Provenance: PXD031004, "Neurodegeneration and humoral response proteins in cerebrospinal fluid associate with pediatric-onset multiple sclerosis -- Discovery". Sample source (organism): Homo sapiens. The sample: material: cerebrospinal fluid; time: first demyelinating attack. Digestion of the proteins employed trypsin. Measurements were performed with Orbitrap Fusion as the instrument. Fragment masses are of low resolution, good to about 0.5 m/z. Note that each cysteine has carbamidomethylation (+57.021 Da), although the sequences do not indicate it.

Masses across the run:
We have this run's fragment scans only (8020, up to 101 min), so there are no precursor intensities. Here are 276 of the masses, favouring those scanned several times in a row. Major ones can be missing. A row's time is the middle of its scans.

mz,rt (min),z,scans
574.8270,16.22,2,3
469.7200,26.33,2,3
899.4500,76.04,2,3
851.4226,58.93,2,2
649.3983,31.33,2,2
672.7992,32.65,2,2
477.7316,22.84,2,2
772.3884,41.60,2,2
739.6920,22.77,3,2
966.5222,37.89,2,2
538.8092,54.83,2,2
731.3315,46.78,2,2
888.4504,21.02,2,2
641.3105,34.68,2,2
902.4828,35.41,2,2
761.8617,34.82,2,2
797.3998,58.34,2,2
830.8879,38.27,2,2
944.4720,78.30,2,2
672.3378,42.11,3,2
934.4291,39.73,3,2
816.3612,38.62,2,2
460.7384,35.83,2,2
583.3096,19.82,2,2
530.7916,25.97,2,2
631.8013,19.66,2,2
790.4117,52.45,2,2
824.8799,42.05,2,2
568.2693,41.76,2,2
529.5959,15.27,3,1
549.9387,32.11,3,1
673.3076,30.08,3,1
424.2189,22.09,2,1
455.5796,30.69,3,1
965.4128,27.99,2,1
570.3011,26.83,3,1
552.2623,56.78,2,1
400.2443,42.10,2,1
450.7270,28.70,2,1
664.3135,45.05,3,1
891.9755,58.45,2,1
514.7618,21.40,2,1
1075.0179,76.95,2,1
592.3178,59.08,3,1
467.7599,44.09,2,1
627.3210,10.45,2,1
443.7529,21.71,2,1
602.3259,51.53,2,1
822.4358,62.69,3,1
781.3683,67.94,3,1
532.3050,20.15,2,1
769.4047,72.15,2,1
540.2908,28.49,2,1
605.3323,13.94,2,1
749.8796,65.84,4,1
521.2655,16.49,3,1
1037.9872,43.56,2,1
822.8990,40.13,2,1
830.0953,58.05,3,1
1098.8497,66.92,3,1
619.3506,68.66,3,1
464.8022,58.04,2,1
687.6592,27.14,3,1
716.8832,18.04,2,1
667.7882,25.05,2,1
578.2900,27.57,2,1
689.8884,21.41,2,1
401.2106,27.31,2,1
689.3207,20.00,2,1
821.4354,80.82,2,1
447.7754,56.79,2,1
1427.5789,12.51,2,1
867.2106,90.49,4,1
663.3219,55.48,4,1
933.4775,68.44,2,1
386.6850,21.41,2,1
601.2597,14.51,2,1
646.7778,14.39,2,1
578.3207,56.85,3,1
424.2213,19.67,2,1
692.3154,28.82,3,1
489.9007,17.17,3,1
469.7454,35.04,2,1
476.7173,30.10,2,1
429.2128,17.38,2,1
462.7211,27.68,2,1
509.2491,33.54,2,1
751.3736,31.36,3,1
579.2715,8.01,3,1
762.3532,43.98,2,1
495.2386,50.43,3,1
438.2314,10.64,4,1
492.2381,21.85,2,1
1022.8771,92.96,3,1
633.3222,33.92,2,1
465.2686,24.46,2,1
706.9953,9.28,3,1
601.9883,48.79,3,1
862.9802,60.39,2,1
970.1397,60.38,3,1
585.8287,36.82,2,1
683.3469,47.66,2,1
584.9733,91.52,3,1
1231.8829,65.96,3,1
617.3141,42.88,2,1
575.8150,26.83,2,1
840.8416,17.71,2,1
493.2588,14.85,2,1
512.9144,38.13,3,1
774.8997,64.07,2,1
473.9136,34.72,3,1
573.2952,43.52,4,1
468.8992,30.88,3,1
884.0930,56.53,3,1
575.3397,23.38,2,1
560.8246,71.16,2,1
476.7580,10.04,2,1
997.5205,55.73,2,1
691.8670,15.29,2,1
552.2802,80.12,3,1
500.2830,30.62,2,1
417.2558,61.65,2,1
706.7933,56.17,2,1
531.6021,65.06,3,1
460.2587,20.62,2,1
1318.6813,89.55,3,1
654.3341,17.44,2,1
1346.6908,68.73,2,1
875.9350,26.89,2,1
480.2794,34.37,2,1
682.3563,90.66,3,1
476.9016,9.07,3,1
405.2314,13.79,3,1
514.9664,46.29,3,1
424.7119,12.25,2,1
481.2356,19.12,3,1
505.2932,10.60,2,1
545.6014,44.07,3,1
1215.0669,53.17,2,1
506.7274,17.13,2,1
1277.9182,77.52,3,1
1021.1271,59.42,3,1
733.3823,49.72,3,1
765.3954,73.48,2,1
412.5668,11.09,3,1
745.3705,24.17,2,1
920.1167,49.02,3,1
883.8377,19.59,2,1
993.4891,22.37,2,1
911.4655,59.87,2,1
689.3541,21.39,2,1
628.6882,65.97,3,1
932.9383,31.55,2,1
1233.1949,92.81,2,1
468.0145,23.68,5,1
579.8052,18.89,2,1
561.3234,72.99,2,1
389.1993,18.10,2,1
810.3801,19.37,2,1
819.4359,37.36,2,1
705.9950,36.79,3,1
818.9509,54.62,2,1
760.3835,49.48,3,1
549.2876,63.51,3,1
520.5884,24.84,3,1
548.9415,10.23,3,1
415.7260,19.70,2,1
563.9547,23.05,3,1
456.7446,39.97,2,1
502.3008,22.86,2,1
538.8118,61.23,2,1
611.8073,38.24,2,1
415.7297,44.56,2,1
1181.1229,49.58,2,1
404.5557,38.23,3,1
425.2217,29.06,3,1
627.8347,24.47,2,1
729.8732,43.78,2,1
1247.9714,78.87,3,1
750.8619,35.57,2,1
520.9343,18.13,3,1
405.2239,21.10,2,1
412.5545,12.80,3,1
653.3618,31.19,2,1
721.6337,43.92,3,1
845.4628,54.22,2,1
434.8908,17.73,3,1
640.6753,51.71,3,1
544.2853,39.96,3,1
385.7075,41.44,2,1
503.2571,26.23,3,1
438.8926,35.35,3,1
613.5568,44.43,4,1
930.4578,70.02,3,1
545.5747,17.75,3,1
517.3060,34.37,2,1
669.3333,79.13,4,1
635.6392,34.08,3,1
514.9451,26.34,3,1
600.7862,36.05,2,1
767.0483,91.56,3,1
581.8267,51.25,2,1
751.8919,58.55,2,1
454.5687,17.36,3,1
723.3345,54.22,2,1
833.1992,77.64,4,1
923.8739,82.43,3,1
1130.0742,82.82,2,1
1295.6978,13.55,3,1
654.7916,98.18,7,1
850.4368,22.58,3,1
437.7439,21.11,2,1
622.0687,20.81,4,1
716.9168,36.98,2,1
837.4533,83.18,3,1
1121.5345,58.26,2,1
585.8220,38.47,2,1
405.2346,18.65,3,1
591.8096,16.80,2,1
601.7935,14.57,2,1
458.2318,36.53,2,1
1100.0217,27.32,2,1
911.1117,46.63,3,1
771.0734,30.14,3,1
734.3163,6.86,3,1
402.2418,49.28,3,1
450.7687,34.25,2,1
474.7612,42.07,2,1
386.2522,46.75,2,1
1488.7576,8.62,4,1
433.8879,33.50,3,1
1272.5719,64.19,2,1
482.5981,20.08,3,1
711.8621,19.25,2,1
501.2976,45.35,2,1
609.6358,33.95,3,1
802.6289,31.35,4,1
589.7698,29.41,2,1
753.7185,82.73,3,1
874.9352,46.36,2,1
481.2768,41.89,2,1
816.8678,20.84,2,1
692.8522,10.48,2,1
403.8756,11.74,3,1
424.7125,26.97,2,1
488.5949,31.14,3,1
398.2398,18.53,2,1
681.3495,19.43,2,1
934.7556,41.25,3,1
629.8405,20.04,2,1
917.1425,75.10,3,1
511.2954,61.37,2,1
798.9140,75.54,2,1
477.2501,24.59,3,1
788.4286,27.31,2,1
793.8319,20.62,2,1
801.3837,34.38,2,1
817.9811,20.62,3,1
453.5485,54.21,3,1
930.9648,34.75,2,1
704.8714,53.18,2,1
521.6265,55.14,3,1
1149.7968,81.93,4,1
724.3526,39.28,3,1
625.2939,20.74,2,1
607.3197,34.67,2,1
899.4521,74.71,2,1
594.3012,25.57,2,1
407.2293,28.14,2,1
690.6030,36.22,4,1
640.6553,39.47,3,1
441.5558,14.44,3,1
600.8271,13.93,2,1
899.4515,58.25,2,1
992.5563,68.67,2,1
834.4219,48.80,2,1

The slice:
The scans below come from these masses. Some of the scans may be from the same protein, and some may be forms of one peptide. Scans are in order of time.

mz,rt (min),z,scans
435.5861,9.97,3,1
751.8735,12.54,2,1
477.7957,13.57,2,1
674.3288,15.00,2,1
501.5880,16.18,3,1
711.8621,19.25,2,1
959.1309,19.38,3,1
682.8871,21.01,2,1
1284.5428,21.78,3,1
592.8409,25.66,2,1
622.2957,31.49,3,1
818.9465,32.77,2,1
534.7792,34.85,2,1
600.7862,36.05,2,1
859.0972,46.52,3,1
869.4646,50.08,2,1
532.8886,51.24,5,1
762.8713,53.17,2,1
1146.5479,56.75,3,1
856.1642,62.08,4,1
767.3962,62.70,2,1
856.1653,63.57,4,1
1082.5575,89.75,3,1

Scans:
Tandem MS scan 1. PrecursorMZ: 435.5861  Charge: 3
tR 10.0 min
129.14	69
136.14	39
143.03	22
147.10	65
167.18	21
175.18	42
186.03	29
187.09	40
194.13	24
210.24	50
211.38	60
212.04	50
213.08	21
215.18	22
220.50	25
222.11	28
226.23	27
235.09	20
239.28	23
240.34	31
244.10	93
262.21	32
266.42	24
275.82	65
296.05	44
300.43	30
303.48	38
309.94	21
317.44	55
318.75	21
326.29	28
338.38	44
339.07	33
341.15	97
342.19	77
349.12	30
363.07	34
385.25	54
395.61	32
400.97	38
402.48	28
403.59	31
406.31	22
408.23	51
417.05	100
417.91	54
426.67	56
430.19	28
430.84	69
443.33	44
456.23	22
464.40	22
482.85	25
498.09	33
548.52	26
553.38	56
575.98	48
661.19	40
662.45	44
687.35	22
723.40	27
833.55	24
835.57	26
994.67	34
Ions assigned: 147.10 -> y1+, 244.10 -> y2+, 443.33 -> y4+, 222.11 -> y4++, 385.25 -> y8++, 240.34 -> b4++, 317.44 -> b6++, 129.14 -> y1-H2O+, 482.85 -> y10-H2O++, 226.23 -> b2+ or y2-H2O+
Candidate sequences:
1) QPPRGPSAAAKPK, probability 75%

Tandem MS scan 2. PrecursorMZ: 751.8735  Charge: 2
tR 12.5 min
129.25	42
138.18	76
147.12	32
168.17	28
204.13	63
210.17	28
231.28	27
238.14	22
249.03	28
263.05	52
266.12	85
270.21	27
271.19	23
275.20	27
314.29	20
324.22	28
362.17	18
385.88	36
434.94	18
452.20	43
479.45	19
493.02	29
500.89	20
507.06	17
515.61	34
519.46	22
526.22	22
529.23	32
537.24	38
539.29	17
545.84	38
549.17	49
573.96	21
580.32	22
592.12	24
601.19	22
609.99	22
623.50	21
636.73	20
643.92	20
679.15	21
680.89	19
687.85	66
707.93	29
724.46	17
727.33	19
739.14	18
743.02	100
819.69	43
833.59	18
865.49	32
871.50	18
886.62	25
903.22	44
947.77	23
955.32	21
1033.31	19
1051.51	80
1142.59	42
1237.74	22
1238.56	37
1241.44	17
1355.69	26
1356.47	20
Ions assigned: 147.12 -> y1+, 275.20 -> y2+, 865.49 -> y8+, 1051.51 -> y9+, 526.22 -> y9++, 687.85 -> y11++, 266.12 -> b2+, 452.20 -> b3+, 238.14 -> a2+, 743.02 -> parent-H2O++
Candidate sequences:
1) KHWWTDSSAEKK, probability 99%

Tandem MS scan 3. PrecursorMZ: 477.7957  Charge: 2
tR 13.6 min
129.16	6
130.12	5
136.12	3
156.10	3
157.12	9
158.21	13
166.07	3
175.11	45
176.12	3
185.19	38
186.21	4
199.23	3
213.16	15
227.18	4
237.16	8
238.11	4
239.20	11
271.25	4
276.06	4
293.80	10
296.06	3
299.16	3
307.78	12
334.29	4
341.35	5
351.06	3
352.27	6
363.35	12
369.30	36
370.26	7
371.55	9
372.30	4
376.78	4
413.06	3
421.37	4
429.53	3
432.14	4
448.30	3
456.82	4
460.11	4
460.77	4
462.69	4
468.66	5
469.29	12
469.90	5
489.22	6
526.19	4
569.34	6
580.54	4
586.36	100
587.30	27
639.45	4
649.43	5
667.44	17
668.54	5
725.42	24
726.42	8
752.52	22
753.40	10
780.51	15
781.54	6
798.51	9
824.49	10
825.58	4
Ions assigned: 175.11 -> y1+, 586.36 -> y5+, 293.80 -> y5++, 798.51 -> y7+, 369.30 -> b3+, 780.51 -> b7+, 157.12 -> y1-H2O+, 158.21 -> y1-NH3+, 237.16 -> b2-NH3+, 352.27 -> b3-NH3+, 129.16 -> a1+, 752.52 -> a7+, 370.26 -> b3+ iso1, 587.30 -> y5+ iso1
Candidate sequences:
1) RPDVLKAR, probability 99%

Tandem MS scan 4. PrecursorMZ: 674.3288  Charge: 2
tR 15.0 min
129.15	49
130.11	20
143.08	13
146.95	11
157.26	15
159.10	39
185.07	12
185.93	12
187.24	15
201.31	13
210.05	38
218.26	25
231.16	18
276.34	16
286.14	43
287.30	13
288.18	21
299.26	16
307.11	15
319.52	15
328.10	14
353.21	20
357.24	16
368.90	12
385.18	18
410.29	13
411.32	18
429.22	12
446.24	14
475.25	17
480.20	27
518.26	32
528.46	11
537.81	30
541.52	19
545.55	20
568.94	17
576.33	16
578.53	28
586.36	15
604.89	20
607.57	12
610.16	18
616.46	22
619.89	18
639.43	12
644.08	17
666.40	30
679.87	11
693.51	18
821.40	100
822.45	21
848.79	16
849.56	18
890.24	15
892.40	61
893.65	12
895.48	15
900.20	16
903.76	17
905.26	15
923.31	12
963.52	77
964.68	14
Ions assigned: 821.40 -> y9+, 411.32 -> y9++, 892.40 -> y10+, 963.52 -> y11+, 286.14 -> b3+, 385.18 -> b4+, 129.15 -> a2+, 357.24 -> a4+, 822.45 -> y9+ iso1, 964.68 -> y11+ iso1
Candidate sequences:
1) GVEVAAGASSGGETR, probability 99%

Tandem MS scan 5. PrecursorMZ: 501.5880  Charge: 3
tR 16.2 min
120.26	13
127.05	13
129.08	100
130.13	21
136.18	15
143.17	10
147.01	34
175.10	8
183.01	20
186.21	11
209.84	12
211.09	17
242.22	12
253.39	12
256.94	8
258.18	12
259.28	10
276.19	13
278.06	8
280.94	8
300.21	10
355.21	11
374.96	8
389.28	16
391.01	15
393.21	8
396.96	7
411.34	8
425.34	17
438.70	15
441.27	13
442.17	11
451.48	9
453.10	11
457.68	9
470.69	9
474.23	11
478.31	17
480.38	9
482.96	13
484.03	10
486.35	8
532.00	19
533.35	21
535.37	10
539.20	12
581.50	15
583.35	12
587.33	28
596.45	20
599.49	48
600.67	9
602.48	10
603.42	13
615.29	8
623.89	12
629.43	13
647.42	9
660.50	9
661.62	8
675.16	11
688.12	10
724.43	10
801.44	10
Ions assigned: 147.01 -> y1+, 276.19 -> y2+, 389.28 -> y3+, 647.42 -> y5+, 688.12 -> y12++, 599.49 -> b5+, 300.21 -> b5++, 129.08 -> y1-H2O+, 258.18 -> y2-H2O+, 600.67 -> b5+ iso1
Candidate sequences:
1) QMPKNGLSEEIEK, probability 70%

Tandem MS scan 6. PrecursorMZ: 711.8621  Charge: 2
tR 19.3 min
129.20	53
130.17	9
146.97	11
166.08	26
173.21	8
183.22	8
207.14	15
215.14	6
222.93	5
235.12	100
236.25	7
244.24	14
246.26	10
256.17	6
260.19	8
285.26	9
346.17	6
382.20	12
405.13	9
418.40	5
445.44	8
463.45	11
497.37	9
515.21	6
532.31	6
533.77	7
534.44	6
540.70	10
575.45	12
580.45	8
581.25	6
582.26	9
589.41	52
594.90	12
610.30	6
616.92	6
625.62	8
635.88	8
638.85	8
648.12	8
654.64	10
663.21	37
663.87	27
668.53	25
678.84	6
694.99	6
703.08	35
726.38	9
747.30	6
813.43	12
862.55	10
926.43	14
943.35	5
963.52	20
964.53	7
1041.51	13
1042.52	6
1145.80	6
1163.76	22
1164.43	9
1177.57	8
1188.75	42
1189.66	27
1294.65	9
Ions assigned: 1294.65 -> y11+, 648.12 -> y11++, 589.41 -> b5+, 129.20 -> y1-H2O+, 638.85 -> b11++ or y11-H2O++, 1163.76 -> y10+ or b10+, 703.08 -> parent-H2O++
Candidate sequences:
1) QMEISDAMRTLK, probability 30%

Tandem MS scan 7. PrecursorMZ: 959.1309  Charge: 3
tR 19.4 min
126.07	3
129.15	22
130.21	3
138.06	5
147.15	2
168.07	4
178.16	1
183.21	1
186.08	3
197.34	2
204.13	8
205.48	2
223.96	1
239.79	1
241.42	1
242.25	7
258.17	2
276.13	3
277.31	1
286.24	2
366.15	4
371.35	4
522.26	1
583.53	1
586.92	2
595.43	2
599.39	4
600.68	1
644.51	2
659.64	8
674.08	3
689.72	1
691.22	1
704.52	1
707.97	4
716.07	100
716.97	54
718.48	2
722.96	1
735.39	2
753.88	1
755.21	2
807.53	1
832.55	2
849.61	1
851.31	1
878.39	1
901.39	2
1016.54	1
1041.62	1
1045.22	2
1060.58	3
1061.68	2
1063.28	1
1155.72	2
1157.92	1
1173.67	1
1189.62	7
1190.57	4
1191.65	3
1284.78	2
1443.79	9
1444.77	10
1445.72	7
Ions assigned: 147.15 -> y1+, 1444.77 -> y13+, 371.35 -> b3+, 716.07 -> b13++, 129.15 -> y1-H2O+, 1445.72 -> y13+ iso1
Candidate sequences:
1) EQIPTGEKGDECSDYGKISPLSVHTK, probability 90%

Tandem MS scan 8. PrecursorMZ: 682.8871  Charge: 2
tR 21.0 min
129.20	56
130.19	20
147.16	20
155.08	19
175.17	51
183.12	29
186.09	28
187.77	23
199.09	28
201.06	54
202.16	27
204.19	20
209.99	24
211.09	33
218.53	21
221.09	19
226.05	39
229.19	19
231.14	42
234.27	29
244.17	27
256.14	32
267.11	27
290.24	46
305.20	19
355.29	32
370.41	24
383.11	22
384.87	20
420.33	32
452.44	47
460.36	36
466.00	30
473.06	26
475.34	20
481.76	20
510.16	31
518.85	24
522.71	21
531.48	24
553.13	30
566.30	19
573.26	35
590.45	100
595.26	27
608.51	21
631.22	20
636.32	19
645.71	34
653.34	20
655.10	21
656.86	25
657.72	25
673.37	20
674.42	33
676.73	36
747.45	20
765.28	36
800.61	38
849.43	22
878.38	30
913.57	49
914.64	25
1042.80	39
Ions assigned: 175.17 -> y1+, 290.24 -> y2+, 460.36 -> y4+, 573.26 -> y5+, 800.61 -> y7+, 913.57 -> y8+, 1042.80 -> y9+, 590.45 -> y10++, 186.09 -> b2+, 452.44 -> b4+, 305.20 -> b3-H2O+, 914.64 -> y8+ iso1
Candidate sequences:
1) GKHELQVLAVDR, probability 99%

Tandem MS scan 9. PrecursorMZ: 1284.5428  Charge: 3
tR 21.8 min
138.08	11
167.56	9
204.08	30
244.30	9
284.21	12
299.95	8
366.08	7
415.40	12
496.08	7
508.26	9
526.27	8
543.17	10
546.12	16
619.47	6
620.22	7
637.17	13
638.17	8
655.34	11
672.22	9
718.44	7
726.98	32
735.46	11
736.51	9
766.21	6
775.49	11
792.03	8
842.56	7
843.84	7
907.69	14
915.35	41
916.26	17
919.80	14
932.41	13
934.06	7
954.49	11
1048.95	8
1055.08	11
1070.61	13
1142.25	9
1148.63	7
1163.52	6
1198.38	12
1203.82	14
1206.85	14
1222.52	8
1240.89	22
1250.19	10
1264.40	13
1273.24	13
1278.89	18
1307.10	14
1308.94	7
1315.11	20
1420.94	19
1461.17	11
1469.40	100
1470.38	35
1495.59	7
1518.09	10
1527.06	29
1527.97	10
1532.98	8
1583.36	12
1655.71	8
Ions assigned: 546.12 -> y4+, 775.49 -> y6+, 1070.61 -> y9+, 726.98 -> y13++, 1048.95 -> y18++, 1206.85 -> y21++, 1307.10 -> y23++, 1420.94 -> y25++, 1469.40 -> y26++, 1527.06 -> y27++, 1203.82 -> y32+++, 244.30 -> b2+, 543.17 -> b5+, 672.22 -> b6+, 915.35 -> b8+, 284.21 -> b3-NH3+, 526.27 -> b5-NH3+, 655.34 -> b6-NH3+, 1222.52 -> b11-NH3+, 934.06 -> b17-H2O++, 415.40 -> b4+ or y3-NH3+, 1278.89 -> parent-H2O+++, 916.26 -> b8+ iso1
Candidate sequences:
1) DQGNQEQDPNISNGEEEEEKEPGEVGTHNDNQER, probability 90%

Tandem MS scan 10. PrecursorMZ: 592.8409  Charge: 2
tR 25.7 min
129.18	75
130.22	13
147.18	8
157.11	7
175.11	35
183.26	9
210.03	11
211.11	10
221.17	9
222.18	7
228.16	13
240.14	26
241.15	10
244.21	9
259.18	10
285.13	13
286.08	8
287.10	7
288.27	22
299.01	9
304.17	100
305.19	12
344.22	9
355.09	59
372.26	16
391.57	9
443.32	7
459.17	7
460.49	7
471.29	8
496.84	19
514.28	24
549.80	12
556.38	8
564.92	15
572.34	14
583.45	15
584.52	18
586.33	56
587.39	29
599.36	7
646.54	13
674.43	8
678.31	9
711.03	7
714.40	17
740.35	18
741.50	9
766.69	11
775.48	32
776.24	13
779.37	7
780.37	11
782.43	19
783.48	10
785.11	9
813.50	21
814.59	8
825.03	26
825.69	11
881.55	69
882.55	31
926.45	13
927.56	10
Ions assigned: 175.11 -> y1+, 288.27 -> y2+, 586.33 -> y6+, 714.40 -> y7+, 813.50 -> y8+, 926.45 -> y9+, 259.18 -> b4+, 372.26 -> b5+, 471.29 -> b6+, 599.36 -> b7+, 157.11 -> y1-H2O+, 678.31 -> b8-H2O+, 344.22 -> a5+, 443.32 -> a6+, 782.43 -> a10+, 587.39 -> y6+ iso1, 814.59 -> y8+ iso1
Candidate sequences:
1) SGGGLVKPGGSLR, probability 99%

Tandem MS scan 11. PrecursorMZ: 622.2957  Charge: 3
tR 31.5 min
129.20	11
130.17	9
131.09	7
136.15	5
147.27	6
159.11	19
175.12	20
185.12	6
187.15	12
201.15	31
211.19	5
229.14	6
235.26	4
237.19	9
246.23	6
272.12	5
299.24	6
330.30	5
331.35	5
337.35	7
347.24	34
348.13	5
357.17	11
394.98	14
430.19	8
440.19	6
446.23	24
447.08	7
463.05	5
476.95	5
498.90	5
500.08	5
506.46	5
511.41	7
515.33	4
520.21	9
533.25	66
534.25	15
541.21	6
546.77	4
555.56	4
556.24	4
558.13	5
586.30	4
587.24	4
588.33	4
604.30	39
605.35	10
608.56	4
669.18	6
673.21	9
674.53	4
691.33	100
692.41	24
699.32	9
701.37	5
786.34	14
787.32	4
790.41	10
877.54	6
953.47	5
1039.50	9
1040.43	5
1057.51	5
Ions assigned: 175.12 -> y1+, 272.12 -> y2+, 187.15 -> b2+, 506.46 -> b8++, 604.30 -> b10++, 691.33 -> b12++, 159.11 -> a2+, 136.15 -> Imm-Y
Candidate sequences:
1) EGYLEYQQVPSSDPPR, probability 55%
2) KQEEEETMQQATWVK, probability 10%

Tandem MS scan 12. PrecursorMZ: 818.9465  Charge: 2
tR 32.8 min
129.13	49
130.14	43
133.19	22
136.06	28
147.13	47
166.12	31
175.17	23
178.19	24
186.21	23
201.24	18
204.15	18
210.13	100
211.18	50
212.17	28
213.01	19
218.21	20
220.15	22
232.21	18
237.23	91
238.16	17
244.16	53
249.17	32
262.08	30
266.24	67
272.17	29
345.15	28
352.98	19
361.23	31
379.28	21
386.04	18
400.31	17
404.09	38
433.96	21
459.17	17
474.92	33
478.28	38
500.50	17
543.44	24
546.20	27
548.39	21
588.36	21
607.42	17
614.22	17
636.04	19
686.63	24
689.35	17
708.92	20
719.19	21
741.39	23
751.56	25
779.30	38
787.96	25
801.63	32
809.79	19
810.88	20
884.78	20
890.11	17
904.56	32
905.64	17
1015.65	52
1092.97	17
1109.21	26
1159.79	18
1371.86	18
Ions assigned: 147.13 -> y1+, 345.15 -> y3+, 459.17 -> y4+, 719.19 -> y6+, 1159.79 -> y11+, 1371.86 -> y13+, 266.24 -> b2+, 379.28 -> b3+, 478.28 -> b4+, 129.13 -> y1-H2O+, 588.36 -> y5-H2O+, 249.17 -> b2-NH3+, 361.23 -> b3-H2O+, 689.35 -> b7-NH3+, 809.79 -> parent-H2O++
Candidate sequences:
1) HQLVGGNLVIM(ox)NPTK, probability 99%

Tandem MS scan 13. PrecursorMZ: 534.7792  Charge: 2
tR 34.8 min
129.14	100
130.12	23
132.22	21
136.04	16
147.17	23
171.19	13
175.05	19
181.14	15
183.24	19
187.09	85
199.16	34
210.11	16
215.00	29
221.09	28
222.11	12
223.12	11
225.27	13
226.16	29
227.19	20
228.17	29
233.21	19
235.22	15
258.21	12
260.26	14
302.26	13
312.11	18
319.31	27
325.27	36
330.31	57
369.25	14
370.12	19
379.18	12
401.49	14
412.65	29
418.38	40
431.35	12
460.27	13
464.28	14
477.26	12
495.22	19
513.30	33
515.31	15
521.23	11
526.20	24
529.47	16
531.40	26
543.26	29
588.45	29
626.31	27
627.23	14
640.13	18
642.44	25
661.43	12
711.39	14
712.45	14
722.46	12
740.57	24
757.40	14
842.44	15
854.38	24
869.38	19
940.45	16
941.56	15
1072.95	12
Ions assigned: 147.17 -> y1+, 543.26 -> y5+, 642.44 -> y6+, 233.21 -> b2+, 330.31 -> b3+, 711.39 -> b7+, 129.14 -> y1-H2O+, 722.46 -> y7-NH3+, 215.00 -> b2-H2O+, 312.11 -> b3-H2O+, 302.26 -> a3+
Candidate sequences:
1) MTPPVANPNK, probability 99%

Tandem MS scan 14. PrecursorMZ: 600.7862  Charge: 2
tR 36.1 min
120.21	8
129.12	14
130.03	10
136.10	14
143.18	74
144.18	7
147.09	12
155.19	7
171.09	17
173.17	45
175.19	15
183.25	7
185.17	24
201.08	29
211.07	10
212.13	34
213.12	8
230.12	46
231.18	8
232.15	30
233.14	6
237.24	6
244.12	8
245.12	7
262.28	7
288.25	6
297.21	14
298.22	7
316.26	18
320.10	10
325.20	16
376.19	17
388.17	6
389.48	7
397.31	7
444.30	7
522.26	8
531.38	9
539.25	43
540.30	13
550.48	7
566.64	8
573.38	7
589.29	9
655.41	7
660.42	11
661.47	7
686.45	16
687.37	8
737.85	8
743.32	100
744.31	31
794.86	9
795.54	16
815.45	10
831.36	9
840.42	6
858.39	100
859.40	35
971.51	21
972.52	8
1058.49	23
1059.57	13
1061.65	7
Ions assigned: 175.19 -> y1+, 262.28 -> y2+, 376.19 -> y3+, 539.25 -> y4+, 686.45 -> y5+, 743.32 -> y6+, 858.39 -> y7+, 971.51 -> y8+, 1058.49 -> y9+, 143.18 -> b2+, 230.12 -> b3+, 244.12 -> y2-H2O+, 522.26 -> y4-NH3+, 840.42 -> y7-H2O+, 212.13 -> b3-H2O+, 325.20 -> b4-H2O+, 120.21 -> Imm-F, 136.10 -> Imm-Y, 540.30 -> y4+ iso1, 687.37 -> y5+ iso1, 744.31 -> y6+ iso1, 859.40 -> y7+ iso1, 972.52 -> y8+ iso1, 1059.57 -> y9+ iso1
Candidate sequences:
1) AASLDGFYNSR, probability 99%

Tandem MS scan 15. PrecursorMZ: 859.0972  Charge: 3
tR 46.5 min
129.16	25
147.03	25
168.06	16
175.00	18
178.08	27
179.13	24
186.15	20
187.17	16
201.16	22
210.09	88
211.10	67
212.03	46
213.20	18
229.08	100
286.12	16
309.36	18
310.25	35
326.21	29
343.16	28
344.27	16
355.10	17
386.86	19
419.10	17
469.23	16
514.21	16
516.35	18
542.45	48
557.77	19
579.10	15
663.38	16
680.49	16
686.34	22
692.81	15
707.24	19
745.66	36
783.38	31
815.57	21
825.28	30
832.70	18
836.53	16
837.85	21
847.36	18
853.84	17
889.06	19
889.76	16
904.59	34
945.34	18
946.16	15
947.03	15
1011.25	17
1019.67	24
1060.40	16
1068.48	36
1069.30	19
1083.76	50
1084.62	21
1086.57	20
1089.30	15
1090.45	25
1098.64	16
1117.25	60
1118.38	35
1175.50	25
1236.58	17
Ions assigned: 147.03 -> y1+, 310.25 -> y2+, 836.53 -> y7+, 889.06 -> y16++, 1068.48 -> y19++, 1117.25 -> y20++, 783.38 -> y21+++, 229.08 -> b2+, 343.16 -> b3+, 686.34 -> b6+, 514.21 -> b14+++, 1083.76 -> b20++, 129.16 -> y1-H2O+, 201.16 -> a2+
Candidate sequences:
1) NNNPFVIHASDSDKEANSLLVYK, probability 90%

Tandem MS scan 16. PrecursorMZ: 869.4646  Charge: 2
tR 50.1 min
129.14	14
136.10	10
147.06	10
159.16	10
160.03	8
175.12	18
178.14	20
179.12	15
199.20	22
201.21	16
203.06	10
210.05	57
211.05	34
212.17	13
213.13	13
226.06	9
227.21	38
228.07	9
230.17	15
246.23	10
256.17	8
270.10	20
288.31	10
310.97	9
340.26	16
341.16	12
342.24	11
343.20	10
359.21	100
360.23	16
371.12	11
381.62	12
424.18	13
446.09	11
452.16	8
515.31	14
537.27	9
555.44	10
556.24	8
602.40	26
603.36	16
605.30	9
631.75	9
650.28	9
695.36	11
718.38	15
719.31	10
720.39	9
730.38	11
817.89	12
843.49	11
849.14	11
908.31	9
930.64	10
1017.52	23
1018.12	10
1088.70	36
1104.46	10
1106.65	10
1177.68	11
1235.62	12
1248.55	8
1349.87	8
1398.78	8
Ions assigned: 175.12 -> y1+, 359.21 -> y3+, 515.31 -> y5+, 602.40 -> y6+, 227.21 -> b2+, 720.39 -> b6+, 340.26 -> b3-H2O+, 199.20 -> a2+, 136.10 -> Imm-Y, 360.23 -> y3+ iso1
Candidate sequences:
1) LLMYKASSLESGVPSR, probability 90%

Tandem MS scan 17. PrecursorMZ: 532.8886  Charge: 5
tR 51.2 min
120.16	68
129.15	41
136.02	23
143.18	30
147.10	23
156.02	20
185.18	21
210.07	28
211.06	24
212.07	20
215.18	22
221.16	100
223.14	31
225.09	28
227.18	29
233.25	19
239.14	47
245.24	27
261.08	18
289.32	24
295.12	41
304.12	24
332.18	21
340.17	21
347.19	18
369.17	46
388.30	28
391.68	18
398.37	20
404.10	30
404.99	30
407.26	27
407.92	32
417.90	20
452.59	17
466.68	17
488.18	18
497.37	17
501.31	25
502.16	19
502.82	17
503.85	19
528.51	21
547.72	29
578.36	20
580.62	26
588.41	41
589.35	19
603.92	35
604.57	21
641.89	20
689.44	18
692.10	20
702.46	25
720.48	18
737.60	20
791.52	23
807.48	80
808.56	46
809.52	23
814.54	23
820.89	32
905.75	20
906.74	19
Ions assigned: 147.10 -> y1+, 407.26 -> y3+, 807.48 -> y6+, 820.89 -> y13++, 905.75 -> y15++, 347.19 -> b4+, 129.15 -> y1-H2O+, 227.18 -> y2-NH3+, 641.89 -> y10++ or y16+++, 120.16 -> Imm-F, 136.02 -> Imm-Y, 808.56 -> y6+ iso1
Candidate sequences:
1) TSASPFFLAVGYHKPHIPFRYPK, probability 90%

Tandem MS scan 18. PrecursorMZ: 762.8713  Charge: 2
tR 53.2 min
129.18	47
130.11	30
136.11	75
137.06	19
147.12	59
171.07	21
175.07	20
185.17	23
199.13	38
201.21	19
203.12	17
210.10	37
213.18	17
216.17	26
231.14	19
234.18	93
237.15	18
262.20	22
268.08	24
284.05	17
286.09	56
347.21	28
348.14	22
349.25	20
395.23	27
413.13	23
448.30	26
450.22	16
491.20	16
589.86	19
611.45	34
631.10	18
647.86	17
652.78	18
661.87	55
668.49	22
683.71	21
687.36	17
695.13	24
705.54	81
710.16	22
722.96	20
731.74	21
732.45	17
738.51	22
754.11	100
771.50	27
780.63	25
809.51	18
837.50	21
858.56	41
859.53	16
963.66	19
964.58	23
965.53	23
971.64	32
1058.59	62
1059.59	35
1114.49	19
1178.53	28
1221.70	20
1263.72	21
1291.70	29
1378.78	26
Ions assigned: 147.12 -> y1+, 347.21 -> y3+, 1263.72 -> y13+, 262.20 -> b3+, 1178.53 -> b13+, 589.86 -> b13++, 1291.70 -> b14+, 1378.78 -> b15+, 129.18 -> y1-H2O+, 216.17 -> y2-H2O+, 234.18 -> y2+ or a3+, 754.11 -> parent-H2O++
Candidate sequences:
1) GFGSGSPGNSSKDLSK, probability 90%

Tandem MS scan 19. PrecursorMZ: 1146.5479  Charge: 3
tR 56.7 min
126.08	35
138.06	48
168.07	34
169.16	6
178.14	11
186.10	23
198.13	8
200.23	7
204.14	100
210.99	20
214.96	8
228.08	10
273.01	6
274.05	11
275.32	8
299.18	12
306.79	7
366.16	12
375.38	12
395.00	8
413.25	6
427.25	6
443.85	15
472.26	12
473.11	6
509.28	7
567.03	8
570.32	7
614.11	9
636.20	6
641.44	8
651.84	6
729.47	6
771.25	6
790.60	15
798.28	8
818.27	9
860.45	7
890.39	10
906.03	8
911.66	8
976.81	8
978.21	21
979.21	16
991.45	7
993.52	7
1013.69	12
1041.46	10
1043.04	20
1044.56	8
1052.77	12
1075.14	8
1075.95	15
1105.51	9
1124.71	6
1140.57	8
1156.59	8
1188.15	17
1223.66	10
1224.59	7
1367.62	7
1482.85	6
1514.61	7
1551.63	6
Ions assigned: 274.05 -> y2+, 138.06 -> y2++, 818.27 -> y16++, 991.45 -> y19++, 1075.14 -> y21++, 1188.15 -> y23++, 1223.66 -> y24++, 228.08 -> b2+, 299.18 -> b3+, 641.44 -> b6+, 427.25 -> y4-H2O+, 210.99 -> b2-NH3+, 509.28 -> b5-NH3+, 771.25 -> b7-NH3+, 200.23 -> a2+, 1140.57 -> parent-H2O+++
Candidate sequences:
1) VQALNDM(ox)GFAPEPAVVM(ox)GHSGEDLPMVAPGNVR, probability 55%
2) VQALNDM(ox)GFAPEPAVVMGHSGEDLPM(ox)VAPGNVR, probability 35%

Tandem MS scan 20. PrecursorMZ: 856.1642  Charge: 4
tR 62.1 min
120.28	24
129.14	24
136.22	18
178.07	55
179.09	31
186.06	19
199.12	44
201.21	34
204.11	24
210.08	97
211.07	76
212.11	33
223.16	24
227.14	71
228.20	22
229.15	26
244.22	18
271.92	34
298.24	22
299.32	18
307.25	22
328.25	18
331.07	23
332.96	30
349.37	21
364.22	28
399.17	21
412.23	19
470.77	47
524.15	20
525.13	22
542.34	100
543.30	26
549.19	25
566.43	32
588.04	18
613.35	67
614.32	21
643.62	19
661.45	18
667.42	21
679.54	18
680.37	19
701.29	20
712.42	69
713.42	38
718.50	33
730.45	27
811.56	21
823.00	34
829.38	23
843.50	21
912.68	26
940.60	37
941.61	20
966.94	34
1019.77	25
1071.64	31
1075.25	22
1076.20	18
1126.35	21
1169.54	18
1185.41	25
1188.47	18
Ions assigned: 223.16 -> y4++, 542.34 -> y5+, 271.92 -> y5++, 613.35 -> y6+, 307.25 -> y6++, 712.42 -> y7+, 843.50 -> y8+, 940.60 -> y9+, 470.77 -> y9++, 1075.25 -> y21++, 1188.47 -> y23++, 412.23 -> b4+, 829.38 -> b8+, 1185.41 -> b23++, 210.08 -> b2-H2O+, 811.56 -> b16-H2O++ or b8-H2O+, 120.28 -> Imm-F, 543.30 -> y5+ iso1, 614.32 -> y6+ iso1, 713.42 -> y7+ iso1
Candidate sequences:
1) VQALNDMGFAPEPAVVM(ox)GHSGEDLPMVAPGNVR, probability 85%

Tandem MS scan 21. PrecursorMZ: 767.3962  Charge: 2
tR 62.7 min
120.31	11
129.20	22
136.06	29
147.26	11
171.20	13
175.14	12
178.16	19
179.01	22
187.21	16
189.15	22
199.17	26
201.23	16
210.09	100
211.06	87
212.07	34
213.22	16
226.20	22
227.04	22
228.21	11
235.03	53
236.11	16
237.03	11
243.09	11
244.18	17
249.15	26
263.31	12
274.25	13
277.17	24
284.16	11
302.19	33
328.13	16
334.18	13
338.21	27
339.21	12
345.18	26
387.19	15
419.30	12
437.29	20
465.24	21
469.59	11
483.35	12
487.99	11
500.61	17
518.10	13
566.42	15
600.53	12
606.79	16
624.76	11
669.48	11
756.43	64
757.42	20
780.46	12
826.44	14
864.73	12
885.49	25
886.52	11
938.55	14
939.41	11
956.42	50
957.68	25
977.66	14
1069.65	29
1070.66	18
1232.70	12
Ions assigned: 175.14 -> y1+, 274.25 -> y2+, 345.18 -> y3+, 756.43 -> y6+, 885.49 -> y7+, 956.42 -> y8+, 1069.65 -> y9+, 1232.70 -> y10+, 189.15 -> b2+, 302.19 -> b3+, 465.24 -> b4+, 938.55 -> y8-H2O+, 284.16 -> b3-H2O+, 437.29 -> a4+, 136.06 -> Imm-Y, 757.42 -> y6+ iso1, 886.52 -> y7+ iso1, 1070.66 -> y9+ iso1
Candidate sequences:
1) MGIYLAEPQWAVR, probability 99%

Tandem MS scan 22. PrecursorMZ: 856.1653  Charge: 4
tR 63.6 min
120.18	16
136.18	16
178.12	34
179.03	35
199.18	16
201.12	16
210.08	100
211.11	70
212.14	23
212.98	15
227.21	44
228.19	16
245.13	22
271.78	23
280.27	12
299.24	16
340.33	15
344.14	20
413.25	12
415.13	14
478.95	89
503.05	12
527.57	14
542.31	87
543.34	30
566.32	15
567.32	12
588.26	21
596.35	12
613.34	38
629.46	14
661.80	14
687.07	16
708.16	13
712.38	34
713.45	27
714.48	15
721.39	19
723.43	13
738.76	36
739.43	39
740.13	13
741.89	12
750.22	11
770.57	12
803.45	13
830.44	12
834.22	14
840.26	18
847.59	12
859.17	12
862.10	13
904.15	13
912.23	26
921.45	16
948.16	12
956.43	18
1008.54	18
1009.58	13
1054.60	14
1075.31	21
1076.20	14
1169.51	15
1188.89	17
Same precursor as scan 20. A modification may sit on another residue here, which would move the fragments between the two sites. Shared peaks include that scan's y5+, y5++, y6+, y7+ and y21++.
Ions assigned: 542.31 -> y5+, 271.78 -> y5++, 613.34 -> y6+, 712.38 -> y7+, 956.43 -> y9+, 478.95 -> y9++, 1075.31 -> y21++, 299.24 -> b3+, 596.35 -> y6-NH3+, 210.08 -> b2-H2O+, 120.18 -> Imm-F, 543.34 -> y5+ iso1
Candidate sequences:
1) VQALNDMGFAPEPAVVMGHSGEDLPM(ox)VAPGNVR, probability 90%

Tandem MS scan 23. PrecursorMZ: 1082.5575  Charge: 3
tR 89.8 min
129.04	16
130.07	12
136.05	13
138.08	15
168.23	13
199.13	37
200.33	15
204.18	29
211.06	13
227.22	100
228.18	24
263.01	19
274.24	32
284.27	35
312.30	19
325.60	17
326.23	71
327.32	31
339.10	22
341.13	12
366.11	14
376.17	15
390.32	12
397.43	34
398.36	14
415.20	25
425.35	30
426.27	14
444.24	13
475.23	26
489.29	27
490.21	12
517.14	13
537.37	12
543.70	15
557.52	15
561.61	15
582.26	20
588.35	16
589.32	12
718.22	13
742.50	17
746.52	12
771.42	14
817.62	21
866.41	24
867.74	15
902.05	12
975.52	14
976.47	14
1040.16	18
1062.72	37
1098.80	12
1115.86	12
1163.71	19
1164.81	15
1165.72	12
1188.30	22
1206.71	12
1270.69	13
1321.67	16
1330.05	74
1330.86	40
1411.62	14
Ions assigned: 415.20 -> y4+, 817.62 -> y8+, 975.52 -> y10+, 1062.72 -> y11+, 1188.30 -> y22++, 1330.05 -> y24++, 1411.62 -> y25++, 227.22 -> b2+, 326.23 -> b3+, 425.35 -> b4+, 588.35 -> b5+, 129.04 -> y1-H2O+, 341.13 -> y3-NH3+, 199.13 -> a2+, 397.43 -> y4-H2O+ or a4+, 136.05 -> Imm-Y
Candidate sequences:
1) LLVVYPWTQRFFDSFGNLSSASAIMGNPK, probability 90%

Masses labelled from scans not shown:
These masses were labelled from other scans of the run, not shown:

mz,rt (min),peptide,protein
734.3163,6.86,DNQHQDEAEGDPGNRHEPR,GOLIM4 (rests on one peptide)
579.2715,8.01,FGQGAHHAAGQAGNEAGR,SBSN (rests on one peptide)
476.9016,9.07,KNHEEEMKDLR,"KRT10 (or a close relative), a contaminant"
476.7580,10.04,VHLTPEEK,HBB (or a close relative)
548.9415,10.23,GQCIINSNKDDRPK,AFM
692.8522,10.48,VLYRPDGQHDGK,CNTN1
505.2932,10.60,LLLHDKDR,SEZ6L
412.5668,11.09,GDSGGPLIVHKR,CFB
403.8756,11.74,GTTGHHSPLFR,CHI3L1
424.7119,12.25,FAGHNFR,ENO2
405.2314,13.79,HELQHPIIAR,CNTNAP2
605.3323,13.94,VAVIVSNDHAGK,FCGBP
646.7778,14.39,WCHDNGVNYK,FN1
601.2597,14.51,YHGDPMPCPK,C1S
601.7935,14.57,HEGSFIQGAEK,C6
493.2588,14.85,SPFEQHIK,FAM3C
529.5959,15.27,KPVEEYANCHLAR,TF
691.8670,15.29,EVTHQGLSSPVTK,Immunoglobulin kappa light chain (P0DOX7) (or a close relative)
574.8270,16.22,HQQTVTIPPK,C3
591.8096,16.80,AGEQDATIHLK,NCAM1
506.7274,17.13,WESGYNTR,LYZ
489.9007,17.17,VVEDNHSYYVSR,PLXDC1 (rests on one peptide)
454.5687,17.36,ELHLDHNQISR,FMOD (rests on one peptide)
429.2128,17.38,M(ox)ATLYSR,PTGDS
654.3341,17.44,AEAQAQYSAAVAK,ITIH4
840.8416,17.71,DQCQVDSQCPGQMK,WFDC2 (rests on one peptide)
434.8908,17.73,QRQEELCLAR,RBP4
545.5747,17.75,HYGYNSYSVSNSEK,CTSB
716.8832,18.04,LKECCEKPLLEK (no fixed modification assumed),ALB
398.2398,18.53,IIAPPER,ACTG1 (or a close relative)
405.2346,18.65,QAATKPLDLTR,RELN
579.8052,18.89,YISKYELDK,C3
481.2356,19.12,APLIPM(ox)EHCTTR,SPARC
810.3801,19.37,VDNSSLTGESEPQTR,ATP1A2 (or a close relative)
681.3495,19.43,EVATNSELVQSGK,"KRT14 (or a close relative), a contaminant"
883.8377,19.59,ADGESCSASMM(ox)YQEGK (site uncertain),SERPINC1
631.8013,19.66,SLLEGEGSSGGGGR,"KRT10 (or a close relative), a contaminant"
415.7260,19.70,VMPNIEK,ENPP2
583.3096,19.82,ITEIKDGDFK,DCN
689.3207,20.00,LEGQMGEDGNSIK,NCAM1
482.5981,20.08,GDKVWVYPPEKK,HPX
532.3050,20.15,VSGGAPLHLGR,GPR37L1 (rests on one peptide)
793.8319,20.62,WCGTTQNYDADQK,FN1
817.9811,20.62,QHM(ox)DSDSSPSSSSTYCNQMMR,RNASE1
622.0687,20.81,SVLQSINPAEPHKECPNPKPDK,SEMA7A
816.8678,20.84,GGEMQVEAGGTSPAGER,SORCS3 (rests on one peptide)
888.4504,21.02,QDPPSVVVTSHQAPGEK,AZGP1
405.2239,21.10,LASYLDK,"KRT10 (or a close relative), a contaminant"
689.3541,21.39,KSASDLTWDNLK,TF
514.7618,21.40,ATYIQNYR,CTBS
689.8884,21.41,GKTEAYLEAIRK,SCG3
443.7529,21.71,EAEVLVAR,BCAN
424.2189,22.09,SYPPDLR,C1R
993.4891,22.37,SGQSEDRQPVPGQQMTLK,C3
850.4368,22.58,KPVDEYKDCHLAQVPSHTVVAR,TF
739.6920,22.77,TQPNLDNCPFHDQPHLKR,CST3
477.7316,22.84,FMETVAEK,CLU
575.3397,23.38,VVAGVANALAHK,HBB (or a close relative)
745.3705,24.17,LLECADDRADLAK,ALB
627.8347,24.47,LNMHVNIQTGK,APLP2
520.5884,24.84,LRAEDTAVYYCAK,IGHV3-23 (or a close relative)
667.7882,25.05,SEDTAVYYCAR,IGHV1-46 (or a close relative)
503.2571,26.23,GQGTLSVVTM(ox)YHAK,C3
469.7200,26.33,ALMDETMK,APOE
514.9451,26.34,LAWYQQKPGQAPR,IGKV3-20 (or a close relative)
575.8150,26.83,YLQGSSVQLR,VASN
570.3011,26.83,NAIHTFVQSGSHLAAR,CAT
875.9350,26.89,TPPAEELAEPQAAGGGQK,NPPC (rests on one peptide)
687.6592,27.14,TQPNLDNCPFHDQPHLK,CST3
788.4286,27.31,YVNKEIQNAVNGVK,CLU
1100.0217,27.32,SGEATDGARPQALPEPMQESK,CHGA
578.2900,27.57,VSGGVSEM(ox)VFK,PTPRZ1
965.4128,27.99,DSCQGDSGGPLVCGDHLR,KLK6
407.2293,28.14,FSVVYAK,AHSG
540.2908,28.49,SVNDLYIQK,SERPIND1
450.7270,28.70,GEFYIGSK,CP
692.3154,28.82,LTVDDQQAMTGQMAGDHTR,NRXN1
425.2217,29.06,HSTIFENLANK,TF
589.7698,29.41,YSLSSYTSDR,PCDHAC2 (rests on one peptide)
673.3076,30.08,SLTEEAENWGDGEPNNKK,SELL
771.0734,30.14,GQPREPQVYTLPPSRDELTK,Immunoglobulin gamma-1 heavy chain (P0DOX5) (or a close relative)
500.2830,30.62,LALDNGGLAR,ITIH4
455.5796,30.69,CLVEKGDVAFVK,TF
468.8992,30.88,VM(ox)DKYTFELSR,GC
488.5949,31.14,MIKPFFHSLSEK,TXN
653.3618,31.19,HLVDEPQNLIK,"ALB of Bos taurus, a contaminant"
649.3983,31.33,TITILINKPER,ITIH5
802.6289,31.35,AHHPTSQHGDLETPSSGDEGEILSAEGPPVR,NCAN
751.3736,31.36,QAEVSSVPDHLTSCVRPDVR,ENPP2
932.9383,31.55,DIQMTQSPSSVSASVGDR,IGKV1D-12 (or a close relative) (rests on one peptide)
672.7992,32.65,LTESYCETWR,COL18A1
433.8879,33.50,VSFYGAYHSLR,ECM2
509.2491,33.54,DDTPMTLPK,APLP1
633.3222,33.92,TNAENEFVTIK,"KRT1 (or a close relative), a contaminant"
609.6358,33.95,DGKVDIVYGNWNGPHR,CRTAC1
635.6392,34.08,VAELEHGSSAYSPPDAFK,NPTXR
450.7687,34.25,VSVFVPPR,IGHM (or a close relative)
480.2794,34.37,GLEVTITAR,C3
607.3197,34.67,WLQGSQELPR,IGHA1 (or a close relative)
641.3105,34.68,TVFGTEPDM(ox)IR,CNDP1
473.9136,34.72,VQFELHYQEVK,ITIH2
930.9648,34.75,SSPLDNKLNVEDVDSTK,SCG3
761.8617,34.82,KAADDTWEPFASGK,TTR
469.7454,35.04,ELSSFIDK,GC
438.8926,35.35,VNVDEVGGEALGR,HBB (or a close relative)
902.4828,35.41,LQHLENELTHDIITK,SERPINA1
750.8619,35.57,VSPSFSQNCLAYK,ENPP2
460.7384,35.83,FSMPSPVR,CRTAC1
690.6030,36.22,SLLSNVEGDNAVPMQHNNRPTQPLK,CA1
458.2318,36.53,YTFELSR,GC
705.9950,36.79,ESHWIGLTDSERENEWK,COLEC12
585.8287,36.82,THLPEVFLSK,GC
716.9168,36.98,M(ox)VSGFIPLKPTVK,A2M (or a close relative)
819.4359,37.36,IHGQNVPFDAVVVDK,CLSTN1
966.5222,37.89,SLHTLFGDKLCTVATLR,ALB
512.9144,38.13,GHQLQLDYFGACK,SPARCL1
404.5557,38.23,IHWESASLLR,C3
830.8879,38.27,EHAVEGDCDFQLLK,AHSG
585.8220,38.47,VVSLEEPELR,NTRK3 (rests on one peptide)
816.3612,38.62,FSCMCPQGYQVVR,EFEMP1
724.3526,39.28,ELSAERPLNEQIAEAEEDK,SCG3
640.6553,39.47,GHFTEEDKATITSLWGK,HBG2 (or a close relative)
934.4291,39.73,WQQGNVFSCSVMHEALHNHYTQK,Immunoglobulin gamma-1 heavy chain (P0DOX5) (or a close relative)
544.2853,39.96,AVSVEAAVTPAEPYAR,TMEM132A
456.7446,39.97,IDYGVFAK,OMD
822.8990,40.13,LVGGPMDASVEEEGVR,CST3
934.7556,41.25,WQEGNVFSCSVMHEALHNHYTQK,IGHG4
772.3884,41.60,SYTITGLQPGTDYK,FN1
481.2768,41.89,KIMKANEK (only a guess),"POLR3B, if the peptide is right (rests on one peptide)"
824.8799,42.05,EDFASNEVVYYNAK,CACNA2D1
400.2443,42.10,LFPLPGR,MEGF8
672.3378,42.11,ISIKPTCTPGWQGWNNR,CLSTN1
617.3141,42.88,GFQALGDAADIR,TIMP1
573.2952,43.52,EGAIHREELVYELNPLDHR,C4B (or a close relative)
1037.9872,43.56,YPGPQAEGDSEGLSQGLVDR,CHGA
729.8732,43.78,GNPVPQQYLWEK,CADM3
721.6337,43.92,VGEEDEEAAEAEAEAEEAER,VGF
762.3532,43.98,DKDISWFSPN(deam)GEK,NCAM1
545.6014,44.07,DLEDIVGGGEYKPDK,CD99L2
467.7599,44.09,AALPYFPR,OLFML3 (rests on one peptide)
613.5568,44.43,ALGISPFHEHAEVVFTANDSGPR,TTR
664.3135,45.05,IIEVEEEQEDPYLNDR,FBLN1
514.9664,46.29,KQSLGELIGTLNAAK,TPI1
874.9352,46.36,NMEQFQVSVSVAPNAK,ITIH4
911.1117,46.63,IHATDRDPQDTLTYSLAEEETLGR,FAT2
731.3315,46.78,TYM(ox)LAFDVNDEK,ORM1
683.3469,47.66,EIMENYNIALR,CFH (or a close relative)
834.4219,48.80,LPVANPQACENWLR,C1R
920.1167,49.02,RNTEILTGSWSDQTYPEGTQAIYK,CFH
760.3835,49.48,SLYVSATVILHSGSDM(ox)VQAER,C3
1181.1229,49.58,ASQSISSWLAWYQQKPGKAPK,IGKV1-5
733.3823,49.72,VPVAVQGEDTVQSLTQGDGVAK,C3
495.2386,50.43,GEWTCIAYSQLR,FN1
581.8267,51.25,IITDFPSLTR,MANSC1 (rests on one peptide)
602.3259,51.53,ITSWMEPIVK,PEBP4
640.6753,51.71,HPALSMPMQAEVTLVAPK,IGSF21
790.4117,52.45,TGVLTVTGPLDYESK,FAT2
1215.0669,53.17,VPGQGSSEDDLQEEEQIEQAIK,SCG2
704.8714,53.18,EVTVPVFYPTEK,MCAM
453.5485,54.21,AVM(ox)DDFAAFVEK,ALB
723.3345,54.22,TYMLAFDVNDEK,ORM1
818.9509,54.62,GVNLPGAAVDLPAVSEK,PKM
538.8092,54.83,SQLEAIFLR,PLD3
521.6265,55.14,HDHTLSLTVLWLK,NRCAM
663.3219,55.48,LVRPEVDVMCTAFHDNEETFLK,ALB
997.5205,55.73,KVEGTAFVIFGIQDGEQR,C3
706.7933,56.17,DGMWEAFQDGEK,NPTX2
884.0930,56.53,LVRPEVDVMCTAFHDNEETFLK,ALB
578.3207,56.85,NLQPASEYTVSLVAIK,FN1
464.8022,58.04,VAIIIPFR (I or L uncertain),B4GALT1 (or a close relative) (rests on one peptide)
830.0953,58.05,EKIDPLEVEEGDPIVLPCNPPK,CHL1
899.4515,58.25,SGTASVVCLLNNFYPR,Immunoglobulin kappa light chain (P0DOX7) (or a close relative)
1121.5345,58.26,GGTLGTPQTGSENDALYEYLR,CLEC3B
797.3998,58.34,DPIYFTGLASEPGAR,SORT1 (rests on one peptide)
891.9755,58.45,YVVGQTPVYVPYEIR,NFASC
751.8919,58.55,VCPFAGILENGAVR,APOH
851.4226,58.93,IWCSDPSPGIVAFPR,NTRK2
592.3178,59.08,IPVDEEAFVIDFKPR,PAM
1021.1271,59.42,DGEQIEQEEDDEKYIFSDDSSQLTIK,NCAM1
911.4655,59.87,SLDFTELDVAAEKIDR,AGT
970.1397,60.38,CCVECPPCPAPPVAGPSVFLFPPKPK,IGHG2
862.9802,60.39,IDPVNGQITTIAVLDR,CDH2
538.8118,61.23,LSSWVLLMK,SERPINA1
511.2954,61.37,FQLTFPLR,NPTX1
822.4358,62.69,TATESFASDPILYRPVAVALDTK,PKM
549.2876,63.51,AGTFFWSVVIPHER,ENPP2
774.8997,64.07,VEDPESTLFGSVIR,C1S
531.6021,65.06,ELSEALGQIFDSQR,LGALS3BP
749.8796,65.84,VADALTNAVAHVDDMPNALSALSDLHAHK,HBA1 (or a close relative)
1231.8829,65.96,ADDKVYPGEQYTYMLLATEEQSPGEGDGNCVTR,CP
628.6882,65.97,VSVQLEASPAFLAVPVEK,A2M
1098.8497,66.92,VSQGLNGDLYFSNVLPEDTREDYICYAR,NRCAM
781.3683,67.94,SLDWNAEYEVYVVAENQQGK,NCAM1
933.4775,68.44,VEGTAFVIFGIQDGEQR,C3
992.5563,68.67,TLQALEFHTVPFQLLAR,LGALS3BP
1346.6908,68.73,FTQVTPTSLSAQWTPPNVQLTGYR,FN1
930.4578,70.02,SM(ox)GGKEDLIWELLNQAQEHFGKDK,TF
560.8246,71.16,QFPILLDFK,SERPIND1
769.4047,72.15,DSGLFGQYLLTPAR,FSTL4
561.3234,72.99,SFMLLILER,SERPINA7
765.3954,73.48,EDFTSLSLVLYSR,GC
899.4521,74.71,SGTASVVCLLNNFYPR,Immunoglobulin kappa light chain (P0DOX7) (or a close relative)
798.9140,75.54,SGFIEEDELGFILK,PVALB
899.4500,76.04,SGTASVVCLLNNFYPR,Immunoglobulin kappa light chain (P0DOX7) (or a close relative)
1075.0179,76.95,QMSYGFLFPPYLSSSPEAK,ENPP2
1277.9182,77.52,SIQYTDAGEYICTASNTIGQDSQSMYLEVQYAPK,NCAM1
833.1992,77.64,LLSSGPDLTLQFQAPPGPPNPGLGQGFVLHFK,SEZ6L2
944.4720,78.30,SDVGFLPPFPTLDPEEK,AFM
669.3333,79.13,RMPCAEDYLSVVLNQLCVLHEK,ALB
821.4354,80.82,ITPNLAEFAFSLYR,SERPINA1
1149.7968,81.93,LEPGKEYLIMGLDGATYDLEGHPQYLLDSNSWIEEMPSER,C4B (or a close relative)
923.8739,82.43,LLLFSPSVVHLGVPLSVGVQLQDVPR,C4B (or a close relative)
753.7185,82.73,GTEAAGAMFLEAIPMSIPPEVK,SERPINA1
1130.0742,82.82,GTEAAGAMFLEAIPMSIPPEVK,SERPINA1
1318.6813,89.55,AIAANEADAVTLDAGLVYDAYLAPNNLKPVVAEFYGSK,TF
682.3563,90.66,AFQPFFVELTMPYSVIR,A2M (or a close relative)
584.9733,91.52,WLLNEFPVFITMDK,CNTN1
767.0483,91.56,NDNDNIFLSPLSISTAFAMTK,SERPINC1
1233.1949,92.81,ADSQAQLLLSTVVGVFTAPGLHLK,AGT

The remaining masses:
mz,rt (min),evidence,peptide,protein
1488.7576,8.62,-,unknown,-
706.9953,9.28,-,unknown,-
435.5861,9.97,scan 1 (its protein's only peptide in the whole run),QPPRGPSAAAKPK (uncertain),"FBXL6, if the peptide is right (rests on one peptide)"
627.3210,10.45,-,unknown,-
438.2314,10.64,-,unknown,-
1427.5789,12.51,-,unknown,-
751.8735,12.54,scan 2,KHWWTDSSAEKK,COL3A1
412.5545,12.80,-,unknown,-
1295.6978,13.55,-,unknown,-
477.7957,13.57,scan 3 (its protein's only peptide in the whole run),RPDVLKAR,NEDD4L (rests on one peptide)
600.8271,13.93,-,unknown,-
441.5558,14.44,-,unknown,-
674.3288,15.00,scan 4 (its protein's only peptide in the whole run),GVEVAAGASSGGETR,RELT (rests on one peptide)
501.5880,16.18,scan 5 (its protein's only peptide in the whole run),QMPKNGLSEEIEK (uncertain),"XK, if the peptide is right (rests on one peptide)"
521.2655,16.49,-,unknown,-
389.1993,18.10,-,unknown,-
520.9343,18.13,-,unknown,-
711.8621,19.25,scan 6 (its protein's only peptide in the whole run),QMEISDAMRTLK (only a guess),"CNTRL, if the peptide is right (rests on one peptide)"
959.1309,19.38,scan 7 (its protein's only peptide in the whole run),EQIPTGEKGDECSDYGKISPLSVHTK,ZNF177 (rests on one peptide)
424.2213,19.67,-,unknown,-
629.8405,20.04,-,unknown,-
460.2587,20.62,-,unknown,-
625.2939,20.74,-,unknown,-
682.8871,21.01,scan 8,GKHELQVLAVDR,FAT2
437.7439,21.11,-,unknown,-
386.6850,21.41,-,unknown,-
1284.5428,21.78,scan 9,DQGNQEQDPNISNGEEEEEKEPGEVGTHNDNQER,SPARCL1
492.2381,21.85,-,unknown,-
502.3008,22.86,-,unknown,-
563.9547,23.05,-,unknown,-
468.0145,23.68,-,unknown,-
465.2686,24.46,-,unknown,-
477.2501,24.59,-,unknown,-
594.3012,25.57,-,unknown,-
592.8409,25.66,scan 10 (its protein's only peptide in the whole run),SGGGLVKPGGSLR,IGHV3-15 (or a close relative) (rests on one peptide)
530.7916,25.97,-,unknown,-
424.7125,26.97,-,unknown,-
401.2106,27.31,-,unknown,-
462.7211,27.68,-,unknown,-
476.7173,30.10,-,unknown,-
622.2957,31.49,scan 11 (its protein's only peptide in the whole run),EGYLEYQQVPSSDPPR (uncertain),"MAGEB17, if the peptide is right (rests on one peptide)"
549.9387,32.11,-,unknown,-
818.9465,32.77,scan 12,HQLVGGNLVIM(ox)NPTK,CNTN2
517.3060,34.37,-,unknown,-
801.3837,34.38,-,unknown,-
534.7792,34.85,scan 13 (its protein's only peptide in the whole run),MTPPVANPNK,MAML3 (rests on one peptide)
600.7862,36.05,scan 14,AASLDGFYNSR,SEZ6
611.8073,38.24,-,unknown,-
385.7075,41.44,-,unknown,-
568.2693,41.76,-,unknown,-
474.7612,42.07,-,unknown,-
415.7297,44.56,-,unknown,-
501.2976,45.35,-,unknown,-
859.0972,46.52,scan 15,NNNPFVIHASDSDKEANSLLVYK,FAT2
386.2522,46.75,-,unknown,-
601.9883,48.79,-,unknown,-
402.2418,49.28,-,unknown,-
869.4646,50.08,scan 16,LLMYKASSLESGVPSR,Immunoglobulin kappa light chain (P0DOX7)
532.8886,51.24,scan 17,TSASPFFLAVGYHKPHIPFRYPK,IDS
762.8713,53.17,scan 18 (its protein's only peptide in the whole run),GFGSGSPGNSSKDLSK,"KRT28 (or a close relative), a contaminant (rests on one peptide)"
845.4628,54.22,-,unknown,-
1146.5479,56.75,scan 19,VQALNDM(ox)GFAPEPAVVM(ox)GHSGEDLPMVAPGNVR (site uncertain),NRCAM
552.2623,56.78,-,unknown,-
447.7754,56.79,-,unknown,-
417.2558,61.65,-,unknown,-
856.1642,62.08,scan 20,VQALNDMGFAPEPAVVM(ox)GHSGEDLPMVAPGNVR,NRCAM
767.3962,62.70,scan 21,MGIYLAEPQWAVR,FAT2
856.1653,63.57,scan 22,VQALNDMGFAPEPAVVMGHSGEDLPM(ox)VAPGNVR,NRCAM
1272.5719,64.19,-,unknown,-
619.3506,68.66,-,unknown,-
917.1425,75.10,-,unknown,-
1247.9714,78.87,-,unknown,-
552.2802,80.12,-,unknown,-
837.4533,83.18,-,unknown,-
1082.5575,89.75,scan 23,LLVVYPWTQRFFDSFGNLSSASAIMGNPK,HBG2 (or a close relative)
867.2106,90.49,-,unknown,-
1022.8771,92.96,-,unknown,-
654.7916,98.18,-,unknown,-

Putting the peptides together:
- Scans 8, 15 and 21: 3 peptides of Protocadherin Fat 2 (FAT2, Q9NYQ8). These scans cover residues 58-70, 215-226 and 1781-1803 of its 4349 residues.